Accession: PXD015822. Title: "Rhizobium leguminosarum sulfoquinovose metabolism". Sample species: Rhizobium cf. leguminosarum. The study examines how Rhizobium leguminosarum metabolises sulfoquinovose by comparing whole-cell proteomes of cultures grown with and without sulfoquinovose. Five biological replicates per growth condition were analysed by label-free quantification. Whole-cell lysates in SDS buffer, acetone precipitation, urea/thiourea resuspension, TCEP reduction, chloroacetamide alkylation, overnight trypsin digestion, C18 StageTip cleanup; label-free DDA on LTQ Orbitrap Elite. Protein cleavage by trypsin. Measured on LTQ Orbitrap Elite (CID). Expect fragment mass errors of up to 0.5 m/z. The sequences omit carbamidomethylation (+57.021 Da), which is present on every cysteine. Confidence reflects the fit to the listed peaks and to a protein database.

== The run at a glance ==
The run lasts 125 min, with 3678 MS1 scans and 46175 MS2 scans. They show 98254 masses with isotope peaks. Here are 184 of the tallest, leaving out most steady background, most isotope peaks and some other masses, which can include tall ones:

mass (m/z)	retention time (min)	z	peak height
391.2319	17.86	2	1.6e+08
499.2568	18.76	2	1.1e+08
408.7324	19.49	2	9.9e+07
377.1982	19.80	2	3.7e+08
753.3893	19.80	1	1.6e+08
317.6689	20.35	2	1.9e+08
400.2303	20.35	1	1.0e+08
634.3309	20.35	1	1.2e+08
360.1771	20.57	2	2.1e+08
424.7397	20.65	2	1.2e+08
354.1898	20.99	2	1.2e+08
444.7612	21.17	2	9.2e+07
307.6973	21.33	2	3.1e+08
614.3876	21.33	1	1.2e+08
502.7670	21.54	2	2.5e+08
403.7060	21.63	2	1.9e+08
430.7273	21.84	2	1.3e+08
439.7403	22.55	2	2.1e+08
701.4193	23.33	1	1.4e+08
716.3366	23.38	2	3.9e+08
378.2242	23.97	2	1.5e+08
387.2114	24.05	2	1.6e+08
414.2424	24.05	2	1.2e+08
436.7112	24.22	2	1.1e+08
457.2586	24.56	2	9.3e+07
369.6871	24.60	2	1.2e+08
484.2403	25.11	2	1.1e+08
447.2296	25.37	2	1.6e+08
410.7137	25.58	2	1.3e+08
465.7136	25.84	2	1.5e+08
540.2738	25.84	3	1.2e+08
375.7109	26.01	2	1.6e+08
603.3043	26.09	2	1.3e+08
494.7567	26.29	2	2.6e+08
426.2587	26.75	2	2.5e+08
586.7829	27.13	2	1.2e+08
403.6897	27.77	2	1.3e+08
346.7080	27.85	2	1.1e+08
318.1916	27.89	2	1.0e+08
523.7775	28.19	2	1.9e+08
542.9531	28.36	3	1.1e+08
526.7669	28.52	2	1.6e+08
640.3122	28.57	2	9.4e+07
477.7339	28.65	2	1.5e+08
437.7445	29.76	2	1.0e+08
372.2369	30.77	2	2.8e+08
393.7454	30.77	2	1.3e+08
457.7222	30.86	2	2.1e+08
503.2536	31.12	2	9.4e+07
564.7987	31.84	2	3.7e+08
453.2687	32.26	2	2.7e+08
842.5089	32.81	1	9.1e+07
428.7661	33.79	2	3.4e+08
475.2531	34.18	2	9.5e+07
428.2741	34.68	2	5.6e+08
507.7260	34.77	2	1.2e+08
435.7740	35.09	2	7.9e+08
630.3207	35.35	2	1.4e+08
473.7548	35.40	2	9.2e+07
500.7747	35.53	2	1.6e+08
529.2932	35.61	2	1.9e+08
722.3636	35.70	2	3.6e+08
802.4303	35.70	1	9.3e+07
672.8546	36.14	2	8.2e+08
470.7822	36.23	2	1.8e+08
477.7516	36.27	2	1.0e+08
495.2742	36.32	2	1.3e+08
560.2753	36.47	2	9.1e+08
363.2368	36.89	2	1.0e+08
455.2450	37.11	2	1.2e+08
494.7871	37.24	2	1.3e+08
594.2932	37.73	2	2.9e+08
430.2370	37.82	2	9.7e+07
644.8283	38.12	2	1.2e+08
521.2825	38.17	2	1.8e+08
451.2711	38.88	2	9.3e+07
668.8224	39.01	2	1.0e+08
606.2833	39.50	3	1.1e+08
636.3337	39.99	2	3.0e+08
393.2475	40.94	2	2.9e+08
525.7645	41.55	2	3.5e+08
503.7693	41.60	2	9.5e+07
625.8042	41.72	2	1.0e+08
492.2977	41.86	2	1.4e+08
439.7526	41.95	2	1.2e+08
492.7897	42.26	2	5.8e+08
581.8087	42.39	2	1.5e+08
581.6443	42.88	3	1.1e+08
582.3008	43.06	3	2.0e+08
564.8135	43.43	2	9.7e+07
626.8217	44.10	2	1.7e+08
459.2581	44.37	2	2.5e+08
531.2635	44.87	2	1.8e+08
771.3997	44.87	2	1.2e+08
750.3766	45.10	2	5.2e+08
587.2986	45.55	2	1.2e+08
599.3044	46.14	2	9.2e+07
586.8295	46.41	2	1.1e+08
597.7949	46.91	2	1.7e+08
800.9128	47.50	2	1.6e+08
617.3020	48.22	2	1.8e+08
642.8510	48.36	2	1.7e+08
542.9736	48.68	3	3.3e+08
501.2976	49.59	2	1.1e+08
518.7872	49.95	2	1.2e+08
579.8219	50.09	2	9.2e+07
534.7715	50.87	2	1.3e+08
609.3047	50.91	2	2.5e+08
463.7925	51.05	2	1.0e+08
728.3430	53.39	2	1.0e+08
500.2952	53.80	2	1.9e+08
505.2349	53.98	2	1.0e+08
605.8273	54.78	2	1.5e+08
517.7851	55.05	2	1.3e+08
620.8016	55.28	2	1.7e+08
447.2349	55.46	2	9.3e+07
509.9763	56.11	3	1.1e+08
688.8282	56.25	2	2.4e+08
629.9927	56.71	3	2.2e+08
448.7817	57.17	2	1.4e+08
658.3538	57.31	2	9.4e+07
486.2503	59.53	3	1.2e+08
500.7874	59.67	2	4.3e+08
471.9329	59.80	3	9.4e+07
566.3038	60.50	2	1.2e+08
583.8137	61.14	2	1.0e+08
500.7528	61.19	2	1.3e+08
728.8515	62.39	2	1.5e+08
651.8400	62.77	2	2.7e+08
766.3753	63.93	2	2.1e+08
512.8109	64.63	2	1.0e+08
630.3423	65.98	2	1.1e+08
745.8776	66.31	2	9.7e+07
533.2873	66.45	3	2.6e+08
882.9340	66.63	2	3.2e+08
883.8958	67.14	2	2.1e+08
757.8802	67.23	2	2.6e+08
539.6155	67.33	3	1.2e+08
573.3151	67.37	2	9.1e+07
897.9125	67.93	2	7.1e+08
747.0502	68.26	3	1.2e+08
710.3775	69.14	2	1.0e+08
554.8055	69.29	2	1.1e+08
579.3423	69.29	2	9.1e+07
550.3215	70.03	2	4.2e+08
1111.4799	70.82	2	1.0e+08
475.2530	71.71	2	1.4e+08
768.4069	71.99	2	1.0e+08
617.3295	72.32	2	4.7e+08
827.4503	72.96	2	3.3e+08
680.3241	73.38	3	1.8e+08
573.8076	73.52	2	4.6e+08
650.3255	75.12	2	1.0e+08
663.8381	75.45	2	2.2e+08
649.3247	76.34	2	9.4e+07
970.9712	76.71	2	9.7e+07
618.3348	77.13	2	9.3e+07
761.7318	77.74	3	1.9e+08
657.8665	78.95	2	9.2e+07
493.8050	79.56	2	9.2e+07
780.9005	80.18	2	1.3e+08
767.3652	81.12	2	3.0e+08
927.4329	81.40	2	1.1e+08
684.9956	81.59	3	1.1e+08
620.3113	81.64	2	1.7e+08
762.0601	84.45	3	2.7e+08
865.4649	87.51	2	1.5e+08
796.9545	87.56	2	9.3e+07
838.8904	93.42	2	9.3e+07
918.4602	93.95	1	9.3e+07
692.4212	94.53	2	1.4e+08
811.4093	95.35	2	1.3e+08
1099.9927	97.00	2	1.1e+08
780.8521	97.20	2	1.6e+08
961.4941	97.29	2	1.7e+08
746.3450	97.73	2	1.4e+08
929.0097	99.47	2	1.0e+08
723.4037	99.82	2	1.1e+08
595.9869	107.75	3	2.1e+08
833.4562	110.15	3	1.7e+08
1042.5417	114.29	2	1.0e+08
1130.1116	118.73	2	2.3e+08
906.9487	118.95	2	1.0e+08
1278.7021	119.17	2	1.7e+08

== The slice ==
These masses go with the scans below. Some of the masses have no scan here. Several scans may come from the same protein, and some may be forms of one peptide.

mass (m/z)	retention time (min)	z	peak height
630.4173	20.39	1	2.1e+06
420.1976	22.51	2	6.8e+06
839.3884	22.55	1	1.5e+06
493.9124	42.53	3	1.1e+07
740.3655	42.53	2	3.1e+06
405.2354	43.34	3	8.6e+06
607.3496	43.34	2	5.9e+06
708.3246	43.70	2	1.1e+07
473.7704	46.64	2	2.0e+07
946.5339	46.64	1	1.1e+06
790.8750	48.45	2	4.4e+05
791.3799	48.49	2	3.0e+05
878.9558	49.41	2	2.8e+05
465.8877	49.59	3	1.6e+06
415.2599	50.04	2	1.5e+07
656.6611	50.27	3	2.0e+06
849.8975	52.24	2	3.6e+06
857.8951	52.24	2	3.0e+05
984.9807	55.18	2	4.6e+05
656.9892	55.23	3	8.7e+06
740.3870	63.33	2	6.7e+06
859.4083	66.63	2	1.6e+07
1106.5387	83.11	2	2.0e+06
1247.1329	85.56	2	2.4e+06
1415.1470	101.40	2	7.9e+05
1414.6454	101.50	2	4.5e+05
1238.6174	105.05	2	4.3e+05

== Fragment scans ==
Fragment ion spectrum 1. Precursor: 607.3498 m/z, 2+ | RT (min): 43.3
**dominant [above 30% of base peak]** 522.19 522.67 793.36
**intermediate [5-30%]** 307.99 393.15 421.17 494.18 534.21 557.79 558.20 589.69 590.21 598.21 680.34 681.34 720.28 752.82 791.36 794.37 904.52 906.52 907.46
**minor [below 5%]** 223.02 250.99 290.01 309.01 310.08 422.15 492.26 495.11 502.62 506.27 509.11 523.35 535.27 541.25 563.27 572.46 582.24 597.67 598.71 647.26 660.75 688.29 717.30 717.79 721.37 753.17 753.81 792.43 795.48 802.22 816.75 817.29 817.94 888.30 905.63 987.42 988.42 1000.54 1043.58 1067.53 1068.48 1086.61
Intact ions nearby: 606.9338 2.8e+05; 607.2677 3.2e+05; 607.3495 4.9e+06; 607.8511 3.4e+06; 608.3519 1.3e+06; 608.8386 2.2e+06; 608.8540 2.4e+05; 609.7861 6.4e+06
Proposed peptide: VAHIIADAIYK - 99%
Protein: Tol-Pal system protein TolB (tolB, B5ZNL9, Rhizobium leguminosarum)
Interpreted peaks:
mz,ion
310.08,y2
494.18,y4
680.34,y6
793.36,y7
906.52,y8
1043.58,y9
522.19,y9 2+
558.20,y10 2+
307.99,b3
421.17,b4
534.21,b5
720.28,b7
791.36,b8
904.52,b9
1067.53,b10
290.01,b3-H2O
393.15,a4
422.15,b4 13C
495.11,y4 13C
535.27,b5 13C
681.34,y6 13C
721.37,b7 13C
792.43,b8 13C
794.37,y7 13C
905.63,b9 13C
907.46,y8 13C
1068.48,b10 13C

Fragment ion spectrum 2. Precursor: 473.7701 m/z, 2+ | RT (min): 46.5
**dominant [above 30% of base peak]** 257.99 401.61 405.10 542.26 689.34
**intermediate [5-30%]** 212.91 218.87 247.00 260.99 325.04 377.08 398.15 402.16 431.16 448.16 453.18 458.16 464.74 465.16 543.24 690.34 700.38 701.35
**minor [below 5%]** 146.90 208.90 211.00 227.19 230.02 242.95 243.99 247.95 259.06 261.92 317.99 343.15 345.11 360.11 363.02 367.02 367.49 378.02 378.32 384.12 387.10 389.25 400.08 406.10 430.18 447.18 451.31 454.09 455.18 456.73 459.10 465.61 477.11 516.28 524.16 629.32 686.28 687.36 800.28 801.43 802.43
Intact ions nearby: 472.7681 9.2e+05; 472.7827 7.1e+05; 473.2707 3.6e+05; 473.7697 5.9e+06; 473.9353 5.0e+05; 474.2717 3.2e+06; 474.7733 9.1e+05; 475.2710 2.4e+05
Proposed peptide: SGLFAPINK - 99%
Protein: Tol-Pal system protein TolB (tolB, B5ZNL9, Rhizobium leguminosarum)
Interpreted peaks:
mz,ion
260.99,y2
542.26,y5
689.34,y6
345.11,y6 2+
401.61,y7 2+
430.18,y8 2+
257.99,b3
405.10,b4
686.28,b7
800.28,b8
453.18,y4-H2O
387.10,b4-H2O
458.16,b5-H2O
230.02,a3
377.08,a4
448.16,a5
464.74,parent-H2O 2+
406.10,b4 13C
543.24,y5 13C
690.34,y6 13C

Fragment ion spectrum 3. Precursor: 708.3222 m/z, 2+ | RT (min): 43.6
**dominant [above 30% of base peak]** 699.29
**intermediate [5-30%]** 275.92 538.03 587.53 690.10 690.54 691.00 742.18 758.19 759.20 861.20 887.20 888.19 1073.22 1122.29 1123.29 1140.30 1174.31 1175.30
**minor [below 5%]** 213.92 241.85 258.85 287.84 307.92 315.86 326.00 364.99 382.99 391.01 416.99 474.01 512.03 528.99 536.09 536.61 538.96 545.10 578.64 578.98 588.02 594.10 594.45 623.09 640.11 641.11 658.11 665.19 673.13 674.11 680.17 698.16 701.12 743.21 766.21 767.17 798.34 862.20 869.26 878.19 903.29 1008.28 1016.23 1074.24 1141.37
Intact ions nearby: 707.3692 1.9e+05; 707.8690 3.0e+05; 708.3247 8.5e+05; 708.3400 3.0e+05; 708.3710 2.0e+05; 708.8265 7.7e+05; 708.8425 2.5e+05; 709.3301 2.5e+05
Proposed peptide: QITGEEGYFDTR - 99%
Protein: Tol-Pal system protein TolB (tolB, B5ZNL9, Rhizobium leguminosarum)
Interpreted peaks:
mz,ion
275.92,y2
391.01,y3
538.03,y4
701.12,y5
758.19,y6
887.20,y7
1016.23,y8
1073.22,y9
1174.31,y10
587.53,y10 2+
241.85,b2
658.11,b6
878.19,b8
1140.30,b10
326.00,b3-NH3
382.99,b4-NH3
512.03,b5-NH3
640.11,b6-H2O
641.11,b6-NH3
698.16,b7-NH3
861.20,b8-NH3
1008.28,b9-NH3
1122.29,b10-H2O
699.29,parent-H2O 2+
538.96,y4 13C
759.20,y6 13C
862.20,b8-NH3 13C
888.19,y7 13C
1074.24,y9 13C
1141.37,b10 13C
1175.30,y10 13C

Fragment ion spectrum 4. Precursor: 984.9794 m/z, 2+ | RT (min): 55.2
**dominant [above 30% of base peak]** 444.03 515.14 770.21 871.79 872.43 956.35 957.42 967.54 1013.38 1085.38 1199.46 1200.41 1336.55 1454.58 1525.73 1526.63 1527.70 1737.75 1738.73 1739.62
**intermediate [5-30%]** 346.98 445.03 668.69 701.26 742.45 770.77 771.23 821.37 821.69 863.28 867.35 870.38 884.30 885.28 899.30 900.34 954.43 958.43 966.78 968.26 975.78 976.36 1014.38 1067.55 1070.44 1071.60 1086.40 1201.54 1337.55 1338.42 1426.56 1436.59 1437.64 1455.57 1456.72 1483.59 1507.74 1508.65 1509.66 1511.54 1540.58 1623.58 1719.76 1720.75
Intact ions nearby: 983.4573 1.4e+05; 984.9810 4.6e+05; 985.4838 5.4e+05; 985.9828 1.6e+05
Proposed peptide: ILTTGFHNEGPTWAPN[Deamidated]GR - 98%
Protein: Tol-Pal system protein TolB (tolB, B5ZNL9, Rhizobium leguminosarum)
Interpreted peaks:
mz,ion
346.98,y3
444.03,y4
515.14,y5
701.26,y6
899.30,y8
956.35,y9
1085.38,y10
1199.46,y11
1336.55,y12
668.69,y12 2+
1483.59,y13
1540.58,y14
770.77,y14 2+
821.37,y15 2+
871.79,y16 2+
770.21,b7
884.30,b8
1013.38,b9
1070.44,b10
1454.58,b13
1525.73,b14
1737.75,b16
1623.58,y15-H2O
867.35,b8-NH3
1436.59,b13-H2O
1437.64,b13-NH3
1508.65,b14-NH3
1719.76,b16-H2O
1720.75,b16-NH3
1426.56,a13
742.45,y13 2+ or a7
975.78,parent-H2O 2+
445.03,y4 13C
900.34,y8 13C
957.42,y9 13C
1014.38,b9 13C
1071.60,b10 13C
1086.40,y10 13C
1200.41,y11 13C
1337.55,y12 13C
1455.57,b13 13C
1509.66,b14-NH3 13C
1526.63,b14 13C
1738.73,b16 13C

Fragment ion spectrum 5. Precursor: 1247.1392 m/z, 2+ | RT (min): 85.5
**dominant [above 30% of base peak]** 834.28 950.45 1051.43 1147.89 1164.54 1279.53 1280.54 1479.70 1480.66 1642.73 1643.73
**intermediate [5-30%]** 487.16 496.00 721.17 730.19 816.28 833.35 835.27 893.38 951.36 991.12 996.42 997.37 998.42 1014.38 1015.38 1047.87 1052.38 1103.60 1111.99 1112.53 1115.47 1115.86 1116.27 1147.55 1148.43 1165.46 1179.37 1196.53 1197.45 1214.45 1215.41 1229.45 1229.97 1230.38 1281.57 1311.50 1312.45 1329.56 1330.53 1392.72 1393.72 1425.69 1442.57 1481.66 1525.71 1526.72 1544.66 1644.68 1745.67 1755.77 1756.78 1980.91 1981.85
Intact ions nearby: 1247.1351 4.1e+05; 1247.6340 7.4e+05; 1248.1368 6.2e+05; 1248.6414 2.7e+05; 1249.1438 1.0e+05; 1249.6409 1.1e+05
Proposed peptide: QAAGAGGPQLYSIDLTGYNEQLVK - 99%
Protein: Tol-Pal system protein TolB (tolB, B5ZNL9, Rhizobium leguminosarum)
Interpreted peaks:
mz,ion
487.16,y4
730.19,y6
893.38,y7
950.45,y8
1051.43,y9
1164.54,y10
1279.53,y11
1392.72,y12
1479.70,y13
1642.73,y14
1755.77,y15
1980.91,y17
991.12,y17 2+
1047.87,y19 2+
1111.99,y21 2+
1147.89,y22 2+
1014.38,b11
1214.45,b13
1329.56,b14
1442.57,b15
496.00,b7-NH3
721.17,b9-NH3
833.35,b10-H2O
834.28,b10-NH3
996.42,b11-H2O
997.37,b11-NH3
1196.53,b13-H2O
1311.50,b14-H2O
1425.69,b15-NH3
1525.71,b16-H2O
1526.72,b16-NH3
1745.67,b18-H2O
835.27,b10-NH3 13C
951.36,y8 13C
998.42,b11-NH3 13C
1015.38,b11 13C
1052.38,y9 13C
1165.46,y10 13C
1197.45,b13-H2O 13C
1215.41,b13 13C
1280.54,y11 13C
1312.45,b14-H2O 13C
1330.53,b14 13C
1393.72,y12 13C
1480.66,y13 13C
1643.73,y14 13C
1756.78,y15 13C
1981.85,y17 13C

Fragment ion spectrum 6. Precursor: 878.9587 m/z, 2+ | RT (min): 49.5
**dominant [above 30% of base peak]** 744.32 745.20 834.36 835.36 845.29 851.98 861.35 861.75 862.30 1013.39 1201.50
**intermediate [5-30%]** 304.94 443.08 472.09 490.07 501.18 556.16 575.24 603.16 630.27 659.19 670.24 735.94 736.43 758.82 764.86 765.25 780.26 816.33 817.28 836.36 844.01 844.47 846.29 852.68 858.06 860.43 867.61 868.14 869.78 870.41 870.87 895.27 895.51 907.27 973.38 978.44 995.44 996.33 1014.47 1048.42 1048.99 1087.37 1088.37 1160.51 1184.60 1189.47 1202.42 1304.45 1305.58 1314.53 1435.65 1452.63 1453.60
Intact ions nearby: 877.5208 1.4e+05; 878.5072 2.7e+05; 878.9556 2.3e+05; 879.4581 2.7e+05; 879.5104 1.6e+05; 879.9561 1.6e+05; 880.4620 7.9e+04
Proposed peptide: IDTLLNNQTPDQVASK - 99%
Protein: Peptidase M24 (A4U53_38870, A0A179BXG5, Rhizobium leguminosarum)
Interpreted peaks:
mz,ion
304.94,y3
744.32,y7
845.29,y8
973.38,y9
1087.37,y10
1201.50,y11
1314.53,y12
764.86,y14 2+
443.08,b4
556.16,b5
670.24,b6
1013.39,b9
1452.63,b13
895.27,b8-NH3
995.44,b9-H2O
996.33,b9-NH3
1435.65,b13-NH3
869.78,parent-H2O 2+
745.20,y7 13C
846.29,y8 13C
1014.47,b9 13C
1202.42,y11 13C
1453.60,b13 13C

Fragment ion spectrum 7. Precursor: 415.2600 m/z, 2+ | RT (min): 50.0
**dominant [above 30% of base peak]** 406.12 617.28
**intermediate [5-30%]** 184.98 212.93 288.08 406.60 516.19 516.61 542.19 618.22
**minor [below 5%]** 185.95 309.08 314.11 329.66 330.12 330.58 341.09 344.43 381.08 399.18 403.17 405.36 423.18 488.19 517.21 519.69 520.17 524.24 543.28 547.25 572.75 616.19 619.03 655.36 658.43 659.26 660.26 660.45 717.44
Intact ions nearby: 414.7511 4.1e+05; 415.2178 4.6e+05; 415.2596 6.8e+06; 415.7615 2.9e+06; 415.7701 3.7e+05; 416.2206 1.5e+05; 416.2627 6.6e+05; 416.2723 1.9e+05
Proposed peptide: LVTLDLR - 50%; LVTLDIR - 50%
Protein: Tol-Pal system protein TolB (tolB, B5ZNL9, Rhizobium leguminosarum)
Interpreted peaks, taking the likeliest candidate:
mz,ion
288.08,y2
403.17,y3
516.19,y4
617.28,y5
309.08,y5 2+
212.93,b2
314.11,b3
542.19,b5
524.24,b5-H2O
184.98,a2
406.12,parent-H2O 2+
543.28,b5 13C
618.22,y5 13C

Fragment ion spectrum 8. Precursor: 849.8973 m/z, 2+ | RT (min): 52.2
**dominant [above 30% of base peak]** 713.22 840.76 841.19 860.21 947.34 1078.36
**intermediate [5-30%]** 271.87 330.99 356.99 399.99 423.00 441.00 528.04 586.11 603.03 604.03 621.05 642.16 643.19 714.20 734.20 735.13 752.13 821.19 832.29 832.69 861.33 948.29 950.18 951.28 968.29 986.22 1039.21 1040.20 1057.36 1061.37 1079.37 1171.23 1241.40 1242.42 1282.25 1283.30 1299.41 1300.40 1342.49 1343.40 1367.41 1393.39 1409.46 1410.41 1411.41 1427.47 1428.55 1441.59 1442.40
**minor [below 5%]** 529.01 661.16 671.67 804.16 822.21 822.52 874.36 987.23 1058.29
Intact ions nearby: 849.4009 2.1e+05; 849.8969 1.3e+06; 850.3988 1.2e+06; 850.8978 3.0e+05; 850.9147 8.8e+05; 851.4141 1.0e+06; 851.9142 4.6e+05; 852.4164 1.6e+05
Proposed peptide: QEVTYMSFANQQPR - 99%
Protein: Tol-Pal system protein TolB (tolB, B5ZNL9, Rhizobium leguminosarum)
Interpreted peaks:
mz,ion
399.99,y3
528.04,y4
642.16,y5
713.22,y6
860.21,y7
947.34,y8
1078.36,y9
1241.40,y10
1342.49,y11
671.67,y11 2+
1441.59,y12
356.99,b3
752.13,b6
986.22,b8
1057.36,b9
1171.23,b10
1299.41,b11
1427.47,b12
1061.37,y9-NH3
441.00,b4-NH3
603.03,b5-H2O
604.03,b5-NH3
734.20,b6-H2O
821.19,b7-H2O
968.29,b8-H2O
1039.21,b9-H2O
1409.46,b12-H2O
1410.41,b12-NH3
840.76,parent-H2O 2+
529.01,y4 13C
643.19,y5 13C
714.20,y6 13C
861.33,y7 13C
948.29,y8 13C
987.23,b8 13C
1058.29,b9 13C
1079.37,y9 13C
1242.42,y10 13C
1300.40,b11 13C
1343.40,y11 13C
1411.41,b12-NH3 13C
1428.55,b12 13C
1442.40,y12 13C

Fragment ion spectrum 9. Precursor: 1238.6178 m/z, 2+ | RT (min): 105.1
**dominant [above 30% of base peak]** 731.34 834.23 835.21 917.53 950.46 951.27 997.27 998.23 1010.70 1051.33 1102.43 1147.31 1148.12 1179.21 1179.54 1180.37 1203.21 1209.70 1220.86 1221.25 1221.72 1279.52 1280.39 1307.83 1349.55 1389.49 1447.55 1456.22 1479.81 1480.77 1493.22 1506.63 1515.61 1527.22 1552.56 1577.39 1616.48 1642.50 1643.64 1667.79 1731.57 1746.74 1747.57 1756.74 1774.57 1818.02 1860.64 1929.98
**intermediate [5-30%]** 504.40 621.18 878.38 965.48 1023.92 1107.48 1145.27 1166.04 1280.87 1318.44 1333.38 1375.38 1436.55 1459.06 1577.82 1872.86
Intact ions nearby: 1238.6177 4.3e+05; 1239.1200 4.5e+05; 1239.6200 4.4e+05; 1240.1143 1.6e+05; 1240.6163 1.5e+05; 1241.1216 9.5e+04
Against scan 5, this peptide measures about 17.04 Da lighter. Shared peaks include scan 5's y8, y9, y11, y13 and y14. Moved by the same mass: scan 5's b11 to 997.27.
Proposed peptide: [Gln->pyro-Glu]-QAAGAGGPQLYSIDLTGYNEQLVK - 90%
Protein: Tol-Pal system protein TolB (tolB, B5ZNL9, Rhizobium leguminosarum)
Interpreted peaks:
mz,ion
950.46,y8
1051.33,y9
1279.52,y11
1479.81,y13
1642.50,y14
878.38,y15 2+
834.23,b10
997.27,b11
1746.74,b18
1860.64,b19
835.21,b10 13C
951.27,y8 13C
998.23,b11 13C
1280.39,y11 13C
1747.57,b18 13C

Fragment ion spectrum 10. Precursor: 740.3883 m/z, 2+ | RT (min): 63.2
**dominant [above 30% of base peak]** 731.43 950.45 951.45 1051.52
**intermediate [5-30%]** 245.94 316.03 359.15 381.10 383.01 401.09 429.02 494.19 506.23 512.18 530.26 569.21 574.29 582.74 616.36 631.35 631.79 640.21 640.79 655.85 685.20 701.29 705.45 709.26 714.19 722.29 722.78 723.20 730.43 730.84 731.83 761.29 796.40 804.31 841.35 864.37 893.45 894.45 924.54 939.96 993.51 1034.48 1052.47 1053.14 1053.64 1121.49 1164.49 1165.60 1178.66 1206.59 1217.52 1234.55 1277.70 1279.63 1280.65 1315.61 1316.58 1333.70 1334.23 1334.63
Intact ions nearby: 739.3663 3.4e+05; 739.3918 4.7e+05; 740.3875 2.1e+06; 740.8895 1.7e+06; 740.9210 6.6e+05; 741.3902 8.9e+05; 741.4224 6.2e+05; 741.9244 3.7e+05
Against scan 5, this peptide measures about 1013.50 Da lighter. Shared peaks include that scan's y6, y7, y8, y9, y10 and y11. Moved by the same mass: that scan's b14 to 316.03 (b3 here).
Proposed peptide: SIDLTGYNEQLVK - 65%; SIDLTGYNEQIVK - 35%
Protein: Tol-Pal system protein TolB (tolB, B5ZNL9, Rhizobium leguminosarum)
Interpreted peaks, taking the likeliest candidate:
mz,ion
359.15,y3
616.36,y5
730.43,y6
893.45,y7
950.45,y8
1051.52,y9
1164.49,y10
582.74,y10 2+
1279.63,y11
316.03,b3
530.26,b5
864.37,b8
993.51,b9
1121.49,b10
1234.55,b11
1333.70,b12
1034.48,y9-NH3
631.35,y11-H2O 2+
512.18,b5-H2O
569.21,b6-H2O
1217.52,b11-NH3
1315.61,b12-H2O
401.09,a4
1206.59,a11
731.43,parent-H2O 2+
894.45,y7 13C
951.45,y8 13C
1052.47,y9 13C
1165.60,y10 13C
1280.65,y11 13C

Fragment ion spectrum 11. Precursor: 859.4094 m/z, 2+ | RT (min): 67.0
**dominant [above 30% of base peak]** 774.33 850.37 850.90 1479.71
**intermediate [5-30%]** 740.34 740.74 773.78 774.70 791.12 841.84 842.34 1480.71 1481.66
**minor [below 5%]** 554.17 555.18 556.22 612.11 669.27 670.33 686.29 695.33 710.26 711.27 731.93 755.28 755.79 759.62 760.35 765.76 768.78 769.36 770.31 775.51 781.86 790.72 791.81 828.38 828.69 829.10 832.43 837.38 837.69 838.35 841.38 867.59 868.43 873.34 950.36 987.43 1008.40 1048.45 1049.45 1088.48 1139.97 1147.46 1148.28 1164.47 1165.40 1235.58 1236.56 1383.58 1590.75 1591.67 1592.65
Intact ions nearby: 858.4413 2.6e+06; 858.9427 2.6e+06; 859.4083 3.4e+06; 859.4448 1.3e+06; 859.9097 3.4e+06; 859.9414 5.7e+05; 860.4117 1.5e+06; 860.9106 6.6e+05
Proposed peptide: unassigned

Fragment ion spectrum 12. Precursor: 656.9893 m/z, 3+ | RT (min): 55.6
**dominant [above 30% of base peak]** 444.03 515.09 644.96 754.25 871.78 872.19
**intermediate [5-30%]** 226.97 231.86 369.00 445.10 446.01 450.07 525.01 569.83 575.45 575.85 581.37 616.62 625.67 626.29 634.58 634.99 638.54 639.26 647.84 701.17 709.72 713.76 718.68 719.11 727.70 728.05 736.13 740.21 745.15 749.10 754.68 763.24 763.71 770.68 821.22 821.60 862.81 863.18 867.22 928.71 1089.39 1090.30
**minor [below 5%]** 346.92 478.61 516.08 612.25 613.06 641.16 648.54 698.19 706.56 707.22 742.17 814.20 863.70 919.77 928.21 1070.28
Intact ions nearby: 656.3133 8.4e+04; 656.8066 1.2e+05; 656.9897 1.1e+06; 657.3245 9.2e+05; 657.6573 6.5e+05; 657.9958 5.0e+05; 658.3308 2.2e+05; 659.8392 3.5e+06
The same neutral mass as scan 4, at another charge and at about the same time. Shared peaks include scan 4's b10, y3, y4, y5, y6, y14 2+, y15 2+ and y16 2+.
Proposed peptide: ILTTGFHNEGPTWAPN[Deamidated]GR - 95%
Protein: Tol-Pal system protein TolB (tolB, B5ZNL9, Rhizobium leguminosarum)
Interpreted peaks:
mz,ion
231.86,y2
346.92,y3
444.03,y4
515.09,y5
701.17,y6
478.61,y9 2+
770.68,y14 2+
821.60,y15 2+
871.78,y16 2+
928.21,y17 2+
226.97,b2
1070.28,b10
728.05,b13 2+
763.24,b14 2+
862.81,y16-H2O 2+
718.68,b13-H2O 2+
754.25,b14-H2O 2+
445.10,y4 13C
516.08,y5 13C

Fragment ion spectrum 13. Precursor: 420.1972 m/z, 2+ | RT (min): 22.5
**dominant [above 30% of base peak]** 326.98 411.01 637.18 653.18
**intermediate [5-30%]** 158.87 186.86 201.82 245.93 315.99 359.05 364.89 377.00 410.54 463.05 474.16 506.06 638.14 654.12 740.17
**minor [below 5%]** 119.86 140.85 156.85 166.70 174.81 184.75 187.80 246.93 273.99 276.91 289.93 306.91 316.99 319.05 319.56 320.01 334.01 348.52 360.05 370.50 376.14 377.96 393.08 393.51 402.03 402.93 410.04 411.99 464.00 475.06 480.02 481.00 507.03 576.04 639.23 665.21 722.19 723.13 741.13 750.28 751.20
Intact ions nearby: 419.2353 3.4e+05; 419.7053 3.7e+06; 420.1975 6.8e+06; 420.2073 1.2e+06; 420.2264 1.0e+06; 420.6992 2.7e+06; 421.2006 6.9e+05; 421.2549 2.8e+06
Proposed peptide: VSFESDR - 99%
Protein: Tol-Pal system protein TolB (tolB, B5ZNL9, Rhizobium leguminosarum)
Interpreted peaks:
mz,ion
377.00,y3
506.06,y4
653.18,y5
326.98,y5 2+
740.17,y6
370.50,y6 2+
186.86,b2
463.05,b4
359.05,y3-H2O
722.19,y6-H2O
315.99,b3-H2O
158.87,a2
637.18,a6
411.01,parent-H2O 2+
119.86,immonium F
377.96,y3 13C
464.00,b4 13C
507.03,y4 13C
654.12,y5 13C
741.13,y6 13C

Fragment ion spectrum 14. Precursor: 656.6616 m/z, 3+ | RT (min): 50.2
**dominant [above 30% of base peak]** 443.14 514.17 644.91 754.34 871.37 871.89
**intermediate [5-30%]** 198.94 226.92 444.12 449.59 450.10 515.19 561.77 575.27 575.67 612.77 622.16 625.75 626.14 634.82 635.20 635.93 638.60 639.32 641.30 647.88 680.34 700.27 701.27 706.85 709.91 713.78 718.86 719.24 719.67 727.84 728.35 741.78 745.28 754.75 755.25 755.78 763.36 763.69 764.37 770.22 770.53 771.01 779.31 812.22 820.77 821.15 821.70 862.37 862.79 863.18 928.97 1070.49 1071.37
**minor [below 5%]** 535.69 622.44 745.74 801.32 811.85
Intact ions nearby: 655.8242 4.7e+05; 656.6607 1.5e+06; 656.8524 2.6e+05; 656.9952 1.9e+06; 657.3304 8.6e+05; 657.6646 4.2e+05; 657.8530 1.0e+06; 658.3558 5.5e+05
Against scan 4, this peptide measures about 0.98 Da lighter. Shared peaks include scan 4's b10, y15 2+ and y16 2+.
Proposed peptide: ILTTGFHNEGPTWAPNGR - 99%
Protein: Tol-Pal system protein TolB (tolB, B5ZNL9, Rhizobium leguminosarum)
Interpreted peaks:
mz,ion
443.14,y4
514.17,y5
700.27,y6
801.32,y7
741.78,y13 2+
821.15,y15 2+
871.89,y16 2+
226.92,b2
1070.49,b10
535.69,b10 2+
634.82,b12 2+
728.35,b13 2+
763.69,b14 2+
862.37,y16-H2O 2+
625.75,b12-H2O 2+
718.86,b13-H2O 2+
754.34,b14-H2O 2+
575.27,b11-H2O 2+ or y16-H2O 3+
444.12,y4 13C
515.19,y5 13C
701.27,y6 13C

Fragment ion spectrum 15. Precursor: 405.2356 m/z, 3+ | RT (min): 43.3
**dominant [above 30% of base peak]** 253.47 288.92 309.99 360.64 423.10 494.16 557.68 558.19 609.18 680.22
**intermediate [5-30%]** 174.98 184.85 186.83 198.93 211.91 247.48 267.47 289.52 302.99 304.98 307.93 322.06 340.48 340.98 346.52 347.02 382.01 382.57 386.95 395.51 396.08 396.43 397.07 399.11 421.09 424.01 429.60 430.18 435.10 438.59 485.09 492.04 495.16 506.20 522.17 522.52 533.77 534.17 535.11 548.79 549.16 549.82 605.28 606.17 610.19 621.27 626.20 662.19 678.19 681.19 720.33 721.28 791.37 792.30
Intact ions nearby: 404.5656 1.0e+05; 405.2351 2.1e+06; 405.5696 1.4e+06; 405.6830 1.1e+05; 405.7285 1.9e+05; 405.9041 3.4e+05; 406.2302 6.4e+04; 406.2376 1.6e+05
Same neutral mass as scan 1, at another charge and at about the same time. Shared peaks include that scan's b4, b7, b8, y2, y4, y6 and y9 2+.
Proposed peptide: VAHIIADAIYK - 99%
Protein: Tol-Pal system protein TolB (tolB, B5ZNL9, Rhizobium leguminosarum)
Interpreted peaks:
mz,ion
309.99,y2
423.10,y3
494.16,y4
247.48,y4 2+
609.18,y5
304.98,y5 2+
680.22,y6
340.48,y6 2+
522.17,y9 2+
557.68,y10 2+
421.09,b4
267.47,b5 2+
605.28,b6
302.99,b6 2+
720.33,b7
360.64,b7 2+
791.37,b8
396.08,b8 2+
662.19,y6-H2O
548.79,y10-H2O 2+
534.17,b5 or b10 2+
424.01,y3 13C
495.16,y4 13C
606.17,b6 13C
610.19,y5 13C
681.19,y6 13C
721.28,b7 13C
792.30,b8 13C

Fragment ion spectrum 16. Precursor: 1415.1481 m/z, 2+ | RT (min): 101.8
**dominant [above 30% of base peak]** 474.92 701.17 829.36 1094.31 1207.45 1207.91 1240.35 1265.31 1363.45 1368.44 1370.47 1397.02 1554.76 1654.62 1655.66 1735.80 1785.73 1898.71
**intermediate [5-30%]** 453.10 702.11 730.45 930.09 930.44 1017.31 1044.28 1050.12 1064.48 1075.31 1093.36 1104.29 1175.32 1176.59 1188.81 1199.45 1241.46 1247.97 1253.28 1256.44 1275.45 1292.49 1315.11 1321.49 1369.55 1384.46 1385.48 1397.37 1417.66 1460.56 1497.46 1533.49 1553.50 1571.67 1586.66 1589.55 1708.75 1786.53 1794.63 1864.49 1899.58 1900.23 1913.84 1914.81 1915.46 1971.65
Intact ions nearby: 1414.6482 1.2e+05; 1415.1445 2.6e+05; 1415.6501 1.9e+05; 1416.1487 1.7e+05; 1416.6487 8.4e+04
Proposed peptide: LWDPFAGQQMTGQQFYTQPENWR at M+1 - 99%
Protein: Tol-Pal system protein TolB (tolB, B5ZNL9, Rhizobium leguminosarum)
Interpreted peaks:
mz,ion
474.92,y3
701.17,y5
829.36,y6
930.44,y7
1093.36,y8
1240.35,y9
1368.44,y10
1553.50,y12
1654.62,y13
1785.73,y14
1913.84,y15
1050.12,y17 2+
1207.91,y20 2+
1265.31,y21 2+
730.45,b6
1275.45,b11
1460.56,b13
1735.80,b15
1898.71,b16
1075.31,y8-H2O
1571.67,b14-NH3
702.11,y5 13C
1241.46,y9 13C
1369.55,y10 13C
1655.66,y13 13C
1899.58,b16 13C
1914.81,y15 13C

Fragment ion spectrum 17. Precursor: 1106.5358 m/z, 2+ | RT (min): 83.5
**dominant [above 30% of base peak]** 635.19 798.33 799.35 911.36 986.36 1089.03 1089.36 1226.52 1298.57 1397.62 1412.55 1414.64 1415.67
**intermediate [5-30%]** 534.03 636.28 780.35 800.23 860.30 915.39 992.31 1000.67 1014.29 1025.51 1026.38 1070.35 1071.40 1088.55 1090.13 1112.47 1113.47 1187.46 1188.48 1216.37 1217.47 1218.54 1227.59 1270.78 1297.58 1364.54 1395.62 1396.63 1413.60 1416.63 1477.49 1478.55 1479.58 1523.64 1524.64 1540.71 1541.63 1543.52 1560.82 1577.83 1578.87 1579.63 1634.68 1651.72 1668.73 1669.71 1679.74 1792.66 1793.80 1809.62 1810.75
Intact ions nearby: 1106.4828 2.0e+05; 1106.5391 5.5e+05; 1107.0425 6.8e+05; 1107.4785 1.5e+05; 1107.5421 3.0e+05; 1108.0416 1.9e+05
Proposed peptide: VIMSLQQDANSNIYTMDLR - 99%
Protein: Tol-Pal system protein TolB (tolB, B5ZNL9, Rhizobium leguminosarum)
Interpreted peaks:
mz,ion
635.19,y5
798.33,y6
911.36,y7
1025.51,y8
1112.47,y9
1226.52,y10
1297.58,y11
1412.55,y12
1540.71,y13
1668.73,y14
1000.67,y17 2+
915.39,b8
986.36,b9
1187.46,b11
1414.64,b13
1577.83,b14
1523.64,y13-NH3
1396.63,b13-H2O
1397.62,b13-NH3
1792.66,b16-NH3
636.28,y5 13C
799.35,y6 13C
1113.47,y9 13C
1188.48,b11 13C
1227.59,y10 13C
1413.60,y12 13C
1415.67,b13 13C
1524.64,y13-NH3 13C
1541.63,y13 13C
1578.87,b14 13C
1669.71,y14 13C
1793.80,b16-NH3 13C

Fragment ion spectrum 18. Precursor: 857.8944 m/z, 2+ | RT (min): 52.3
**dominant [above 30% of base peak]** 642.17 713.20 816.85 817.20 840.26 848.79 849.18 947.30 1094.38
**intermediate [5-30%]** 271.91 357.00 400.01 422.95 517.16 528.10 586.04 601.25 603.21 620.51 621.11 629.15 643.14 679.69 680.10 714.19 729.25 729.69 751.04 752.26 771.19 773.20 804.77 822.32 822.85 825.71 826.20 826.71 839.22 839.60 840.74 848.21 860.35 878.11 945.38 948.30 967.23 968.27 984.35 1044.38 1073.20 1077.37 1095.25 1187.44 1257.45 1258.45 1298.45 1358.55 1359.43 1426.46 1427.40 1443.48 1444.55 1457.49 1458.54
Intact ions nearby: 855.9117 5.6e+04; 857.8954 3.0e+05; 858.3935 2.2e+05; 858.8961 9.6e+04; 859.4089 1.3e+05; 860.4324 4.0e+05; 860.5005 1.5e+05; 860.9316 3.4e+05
Against scan 8, this peptide measures about 15.99 Da heavier. Recurring here: scan 8's b3, y3, y4, y5, y6, y7 and y8. Moved by the same mass: scan 8's b9 to 1073.20, b10 to 1187.44, b12 to 1443.48, y9 to 1094.38, y10 to 1257.45.
Proposed peptide: QEVTYM[Oxidation]SFANQQPR - 99%
Protein: Tol-Pal system protein TolB (tolB, B5ZNL9, Rhizobium leguminosarum)
Interpreted peaks:
mz,ion
271.91,y2
400.01,y3
528.10,y4
642.17,y5
713.20,y6
860.35,y7
947.30,y8
1094.38,y9
1257.45,y10
629.15,y10 2+
1358.55,y11
679.69,y11 2+
1457.49,y12
729.25,y12 2+
357.00,b3
621.11,b5
1073.20,b9
1187.44,b10
1443.48,b12
1077.37,y9-NH3
603.21,b5-H2O
751.04,b6-NH3
984.35,b8-H2O
1298.45,b11-NH3
1426.46,b12-NH3
848.79,parent-H2O 2+
643.14,y5 13C
714.19,y6 13C
948.30,y8 13C
1095.25,y9 13C
1258.45,y10 13C
1359.43,y11 13C
1427.40,b12-NH3 13C
1444.55,b12 13C
1458.54,y12 13C

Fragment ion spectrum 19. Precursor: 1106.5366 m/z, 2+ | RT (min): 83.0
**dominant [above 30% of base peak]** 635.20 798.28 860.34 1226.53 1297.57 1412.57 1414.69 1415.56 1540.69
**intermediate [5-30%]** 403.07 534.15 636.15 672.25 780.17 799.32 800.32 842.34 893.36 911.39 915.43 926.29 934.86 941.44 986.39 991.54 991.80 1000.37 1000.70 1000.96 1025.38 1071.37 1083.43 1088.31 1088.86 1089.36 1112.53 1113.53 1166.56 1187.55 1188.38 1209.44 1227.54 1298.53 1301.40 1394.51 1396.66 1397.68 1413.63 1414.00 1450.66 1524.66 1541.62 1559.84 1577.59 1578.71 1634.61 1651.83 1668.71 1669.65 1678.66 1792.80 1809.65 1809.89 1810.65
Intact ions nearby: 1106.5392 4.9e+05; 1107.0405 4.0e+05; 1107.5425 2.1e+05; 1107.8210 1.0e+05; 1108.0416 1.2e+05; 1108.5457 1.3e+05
The same precursor as scan 17. The peaks in common include that scan's y8, y9, y10, y11, y12, y13, y14 and y17 2+.
Proposed peptide: VIMSLQQDANSNIYTMDLR - 99%
Protein: Tol-Pal system protein TolB (tolB, B5ZNL9, Rhizobium leguminosarum)
Interpreted peaks:
mz,ion
534.15,y4
635.20,y5
798.28,y6
911.39,y7
1025.38,y8
1112.53,y9
1226.53,y10
1297.57,y11
1412.57,y12
1540.69,y13
1668.71,y14
934.86,y16 2+
1000.37,y17 2+
672.25,b6
915.43,b8
986.39,b9
1187.55,b11
1301.40,b12
1414.69,b13
1577.59,b14
1678.66,b15
1809.89,b16
893.36,y7-H2O
1209.44,y10-NH3
1394.51,y12-H2O
1651.83,y14-NH3
991.54,y17-H2O 2+
1083.43,b10-NH3
1396.66,b13-H2O
1397.68,b13-NH3
1559.84,b14-H2O
1792.80,b16-NH3
403.07,y3 or a4
636.15,y5 13C
799.32,y6 13C
1113.53,y9 13C
1188.38,b11 13C
1227.54,y10 13C
1298.53,y11 13C
1413.63,y12 13C
1415.56,b13 13C
1541.62,y13 13C
1578.71,b14 13C
1669.65,y14 13C

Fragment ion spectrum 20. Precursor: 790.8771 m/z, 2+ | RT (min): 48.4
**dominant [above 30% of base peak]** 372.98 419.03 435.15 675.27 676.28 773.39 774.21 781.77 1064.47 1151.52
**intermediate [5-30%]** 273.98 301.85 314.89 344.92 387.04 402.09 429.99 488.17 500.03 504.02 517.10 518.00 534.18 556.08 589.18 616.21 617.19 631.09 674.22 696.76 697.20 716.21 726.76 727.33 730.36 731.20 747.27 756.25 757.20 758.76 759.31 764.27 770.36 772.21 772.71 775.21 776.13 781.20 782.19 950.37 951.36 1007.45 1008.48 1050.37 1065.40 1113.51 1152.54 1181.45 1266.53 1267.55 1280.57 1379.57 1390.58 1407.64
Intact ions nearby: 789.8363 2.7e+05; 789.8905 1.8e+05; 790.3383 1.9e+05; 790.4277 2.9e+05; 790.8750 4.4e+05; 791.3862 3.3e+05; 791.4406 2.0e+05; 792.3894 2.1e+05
Proposed peptide: AGWDSGGYGNQTIVR - 99%
Protein: Peptidase M24 (A4U53_38870, A0A179BXG5, Rhizobium leguminosarum)
Interpreted peaks:
mz,ion
273.98,y2
387.04,y3
488.17,y4
616.21,y5
730.36,y6
950.37,y8
1007.45,y9
1064.47,y10
1151.52,y11
1266.53,y12
726.76,y13 2+
429.99,b4
517.10,b5
631.09,b7
770.36,y7-NH3
556.08,b6-H2O
402.09,a4
781.77,parent-H2O 2+
731.20,y6 13C
951.36,y8 13C
1008.48,y9 13C
1065.40,y10 13C
1152.54,y11 13C
1267.55,y12 13C

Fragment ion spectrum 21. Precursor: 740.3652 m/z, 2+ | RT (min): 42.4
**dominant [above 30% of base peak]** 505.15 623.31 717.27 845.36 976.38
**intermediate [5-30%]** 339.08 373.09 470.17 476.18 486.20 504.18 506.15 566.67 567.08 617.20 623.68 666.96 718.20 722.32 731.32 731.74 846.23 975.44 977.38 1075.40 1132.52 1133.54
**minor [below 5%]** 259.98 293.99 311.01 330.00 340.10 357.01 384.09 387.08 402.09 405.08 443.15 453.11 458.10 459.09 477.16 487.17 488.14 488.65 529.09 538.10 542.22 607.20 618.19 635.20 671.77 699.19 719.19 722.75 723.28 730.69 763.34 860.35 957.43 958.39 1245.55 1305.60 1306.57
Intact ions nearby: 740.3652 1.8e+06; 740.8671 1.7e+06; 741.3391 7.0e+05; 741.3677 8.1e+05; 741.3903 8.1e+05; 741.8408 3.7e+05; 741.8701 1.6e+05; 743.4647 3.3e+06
Proposed peptide: FSIGVMKPDGSGER - 99%
Protein: Tol-Pal system protein TolB (tolB, B5ZNL9, Rhizobium leguminosarum)
Interpreted peaks:
mz,ion
505.15,y5
717.27,y7
845.36,y8
976.38,y9
1075.40,y10
1132.52,y11
566.67,y11 2+
1245.55,y12
623.31,y12 2+
666.96,y13 2+
405.08,b4
504.18,b5
635.20,b6
763.34,b7
860.35,b8
975.44,b9
1305.60,b13
699.19,y7-H2O
387.08,b4-H2O
486.20,b5-H2O
617.20,b6-H2O
957.43,b9-H2O
476.18,a5
607.20,a6
731.32,parent-H2O 2+
506.15,y5 13C
618.19,b6-H2O 13C
718.20,y7 13C
846.23,y8 13C
977.38,y9 13C
1133.54,y11 13C
1306.57,b13 13C

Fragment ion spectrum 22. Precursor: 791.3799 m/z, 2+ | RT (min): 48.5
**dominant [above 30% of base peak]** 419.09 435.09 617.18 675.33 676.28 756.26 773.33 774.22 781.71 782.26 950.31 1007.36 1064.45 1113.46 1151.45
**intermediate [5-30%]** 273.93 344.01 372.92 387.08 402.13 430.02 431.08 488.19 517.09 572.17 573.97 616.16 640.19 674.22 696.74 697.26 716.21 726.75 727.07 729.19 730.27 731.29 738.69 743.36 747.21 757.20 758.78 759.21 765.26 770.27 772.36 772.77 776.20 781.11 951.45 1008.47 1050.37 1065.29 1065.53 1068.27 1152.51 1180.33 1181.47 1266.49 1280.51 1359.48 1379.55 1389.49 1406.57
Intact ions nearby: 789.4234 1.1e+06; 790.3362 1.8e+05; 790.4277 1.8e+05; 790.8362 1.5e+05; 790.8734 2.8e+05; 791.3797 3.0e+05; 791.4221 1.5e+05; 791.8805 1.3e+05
Proposed peptide: AGWDSGGYGNQTIVR at M+1 - 99%
Protein: Peptidase M24 (A4U53_38870, A0A179BXG5, Rhizobium leguminosarum)
Interpreted peaks:
mz,ion
273.93,y2
387.08,y3
488.19,y4
616.16,y5
730.27,y6
950.31,y8
1007.36,y9
1064.45,y10
1151.45,y11
1266.49,y12
726.75,y13 2+
430.02,b4
517.09,b5
573.97,b6
1406.57,b14
770.27,y7-NH3
776.20,b8-H2O
1389.49,b14-NH3
402.13,a4
781.71,parent-H2O 2+
731.29,y6 13C
951.45,y8 13C
1008.47,y9 13C
1065.29,y10 13C
1152.51,y11 13C

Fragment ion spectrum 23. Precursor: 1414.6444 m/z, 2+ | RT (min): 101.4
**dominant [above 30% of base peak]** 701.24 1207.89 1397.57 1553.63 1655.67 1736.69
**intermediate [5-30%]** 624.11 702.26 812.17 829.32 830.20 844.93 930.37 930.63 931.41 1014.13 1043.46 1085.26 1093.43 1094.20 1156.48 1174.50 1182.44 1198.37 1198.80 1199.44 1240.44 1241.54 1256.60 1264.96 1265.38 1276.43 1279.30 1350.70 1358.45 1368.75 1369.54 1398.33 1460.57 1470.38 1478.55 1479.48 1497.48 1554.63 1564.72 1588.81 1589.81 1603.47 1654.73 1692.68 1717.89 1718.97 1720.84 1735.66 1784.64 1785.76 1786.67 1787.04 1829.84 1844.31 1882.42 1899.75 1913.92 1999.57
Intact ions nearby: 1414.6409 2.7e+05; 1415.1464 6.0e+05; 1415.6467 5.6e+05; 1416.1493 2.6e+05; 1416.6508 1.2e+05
Proposed peptide: LWDPFAGQQMTGQQFYTQPENWR - 99%
Protein: Tol-Pal system protein TolB (tolB, B5ZNL9, Rhizobium leguminosarum)
Interpreted peaks:
mz,ion
701.24,y5
829.32,y6
930.37,y7
1093.43,y8
1240.44,y9
1553.63,y12
1654.73,y13
1785.76,y14
1913.92,y15
1207.89,y20 2+
1264.96,y21 2+
1043.46,b9
1174.50,b10
1460.57,b13
1735.66,b15
1478.55,y11-H2O
1479.48,y11-NH3
1156.48,b10-H2O
1241.54,y9 13C
1554.63,y12 13C
1786.67,y14 13C

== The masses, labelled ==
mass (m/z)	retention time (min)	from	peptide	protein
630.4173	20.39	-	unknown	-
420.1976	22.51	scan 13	VSFESDR	tolB
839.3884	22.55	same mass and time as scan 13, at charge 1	VSFESDR	tolB
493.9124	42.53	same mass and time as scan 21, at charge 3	FSIGVMKPDGSGER	tolB
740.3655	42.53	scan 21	FSIGVMKPDGSGER	tolB
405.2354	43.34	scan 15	VAHIIADAIYK	tolB
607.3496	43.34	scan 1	VAHIIADAIYK	tolB
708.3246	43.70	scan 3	QITGEEGYFDTR	tolB
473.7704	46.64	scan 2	SGLFAPINK	tolB
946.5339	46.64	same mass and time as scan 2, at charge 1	SGLFAPINK	tolB
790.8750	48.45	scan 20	AGWDSGGYGNQTIVR	Peptidase M24 (A0A179BXG5)
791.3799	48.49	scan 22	AGWDSGGYGNQTIVR at M+1	Peptidase M24 (A0A179BXG5)
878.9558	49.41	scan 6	IDTLLNNQTPDQVASK	Peptidase M24 (A0A179BXG5)
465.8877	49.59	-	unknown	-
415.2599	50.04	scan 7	LVTLDLR (I or L uncertain)	tolB
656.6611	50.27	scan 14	ILTTGFHNEGPTWAPNGR	tolB
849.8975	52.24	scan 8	QEVTYMSFANQQPR	tolB
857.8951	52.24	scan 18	QEVTYM[Oxidation]SFANQQPR	tolB
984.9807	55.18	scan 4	ILTTGFHNEGPTWAPN[Deamidated]GR	tolB
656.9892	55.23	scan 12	ILTTGFHNEGPTWAPN[Deamidated]GR	tolB
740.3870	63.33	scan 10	SIDLTGYNEQLVK (I or L uncertain)	tolB
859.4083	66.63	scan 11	unknown	-
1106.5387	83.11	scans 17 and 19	VIMSLQQDANSNIYTMDLR	tolB
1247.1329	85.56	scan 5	QAAGAGGPQLYSIDLTGYNEQLVK	tolB
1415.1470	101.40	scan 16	LWDPFAGQQMTGQQFYTQPENWR at M+1	tolB
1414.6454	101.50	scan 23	LWDPFAGQQMTGQQFYTQPENWR	tolB
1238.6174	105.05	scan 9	[Gln->pyro-Glu]-QAAGAGGPQLYSIDLTGYNEQLVK	tolB

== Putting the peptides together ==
- Scans 1, 2, 3, 4, 5, 7, 8, 9, 10, 12, 13, 14, 15, 16, 17, 18, 19, 21 and 23: 12 peptides of Tol-Pal system protein TolB (tolB, B5ZNL9, Rhizobium leguminosarum). These scans cover residues 29-35, 68-76, 122-144, 146-168, 215-228, 261-279, 305-311, 359-390 and 397-420 of its 435 residues.
- Scans 6, 20 and 22: 2 peptides of Peptidase M24 (A4U53_38870, A0A179BXG5, Rhizobium leguminosarum). These scans cover residues 533-547 and 631-646 of its 646 residues.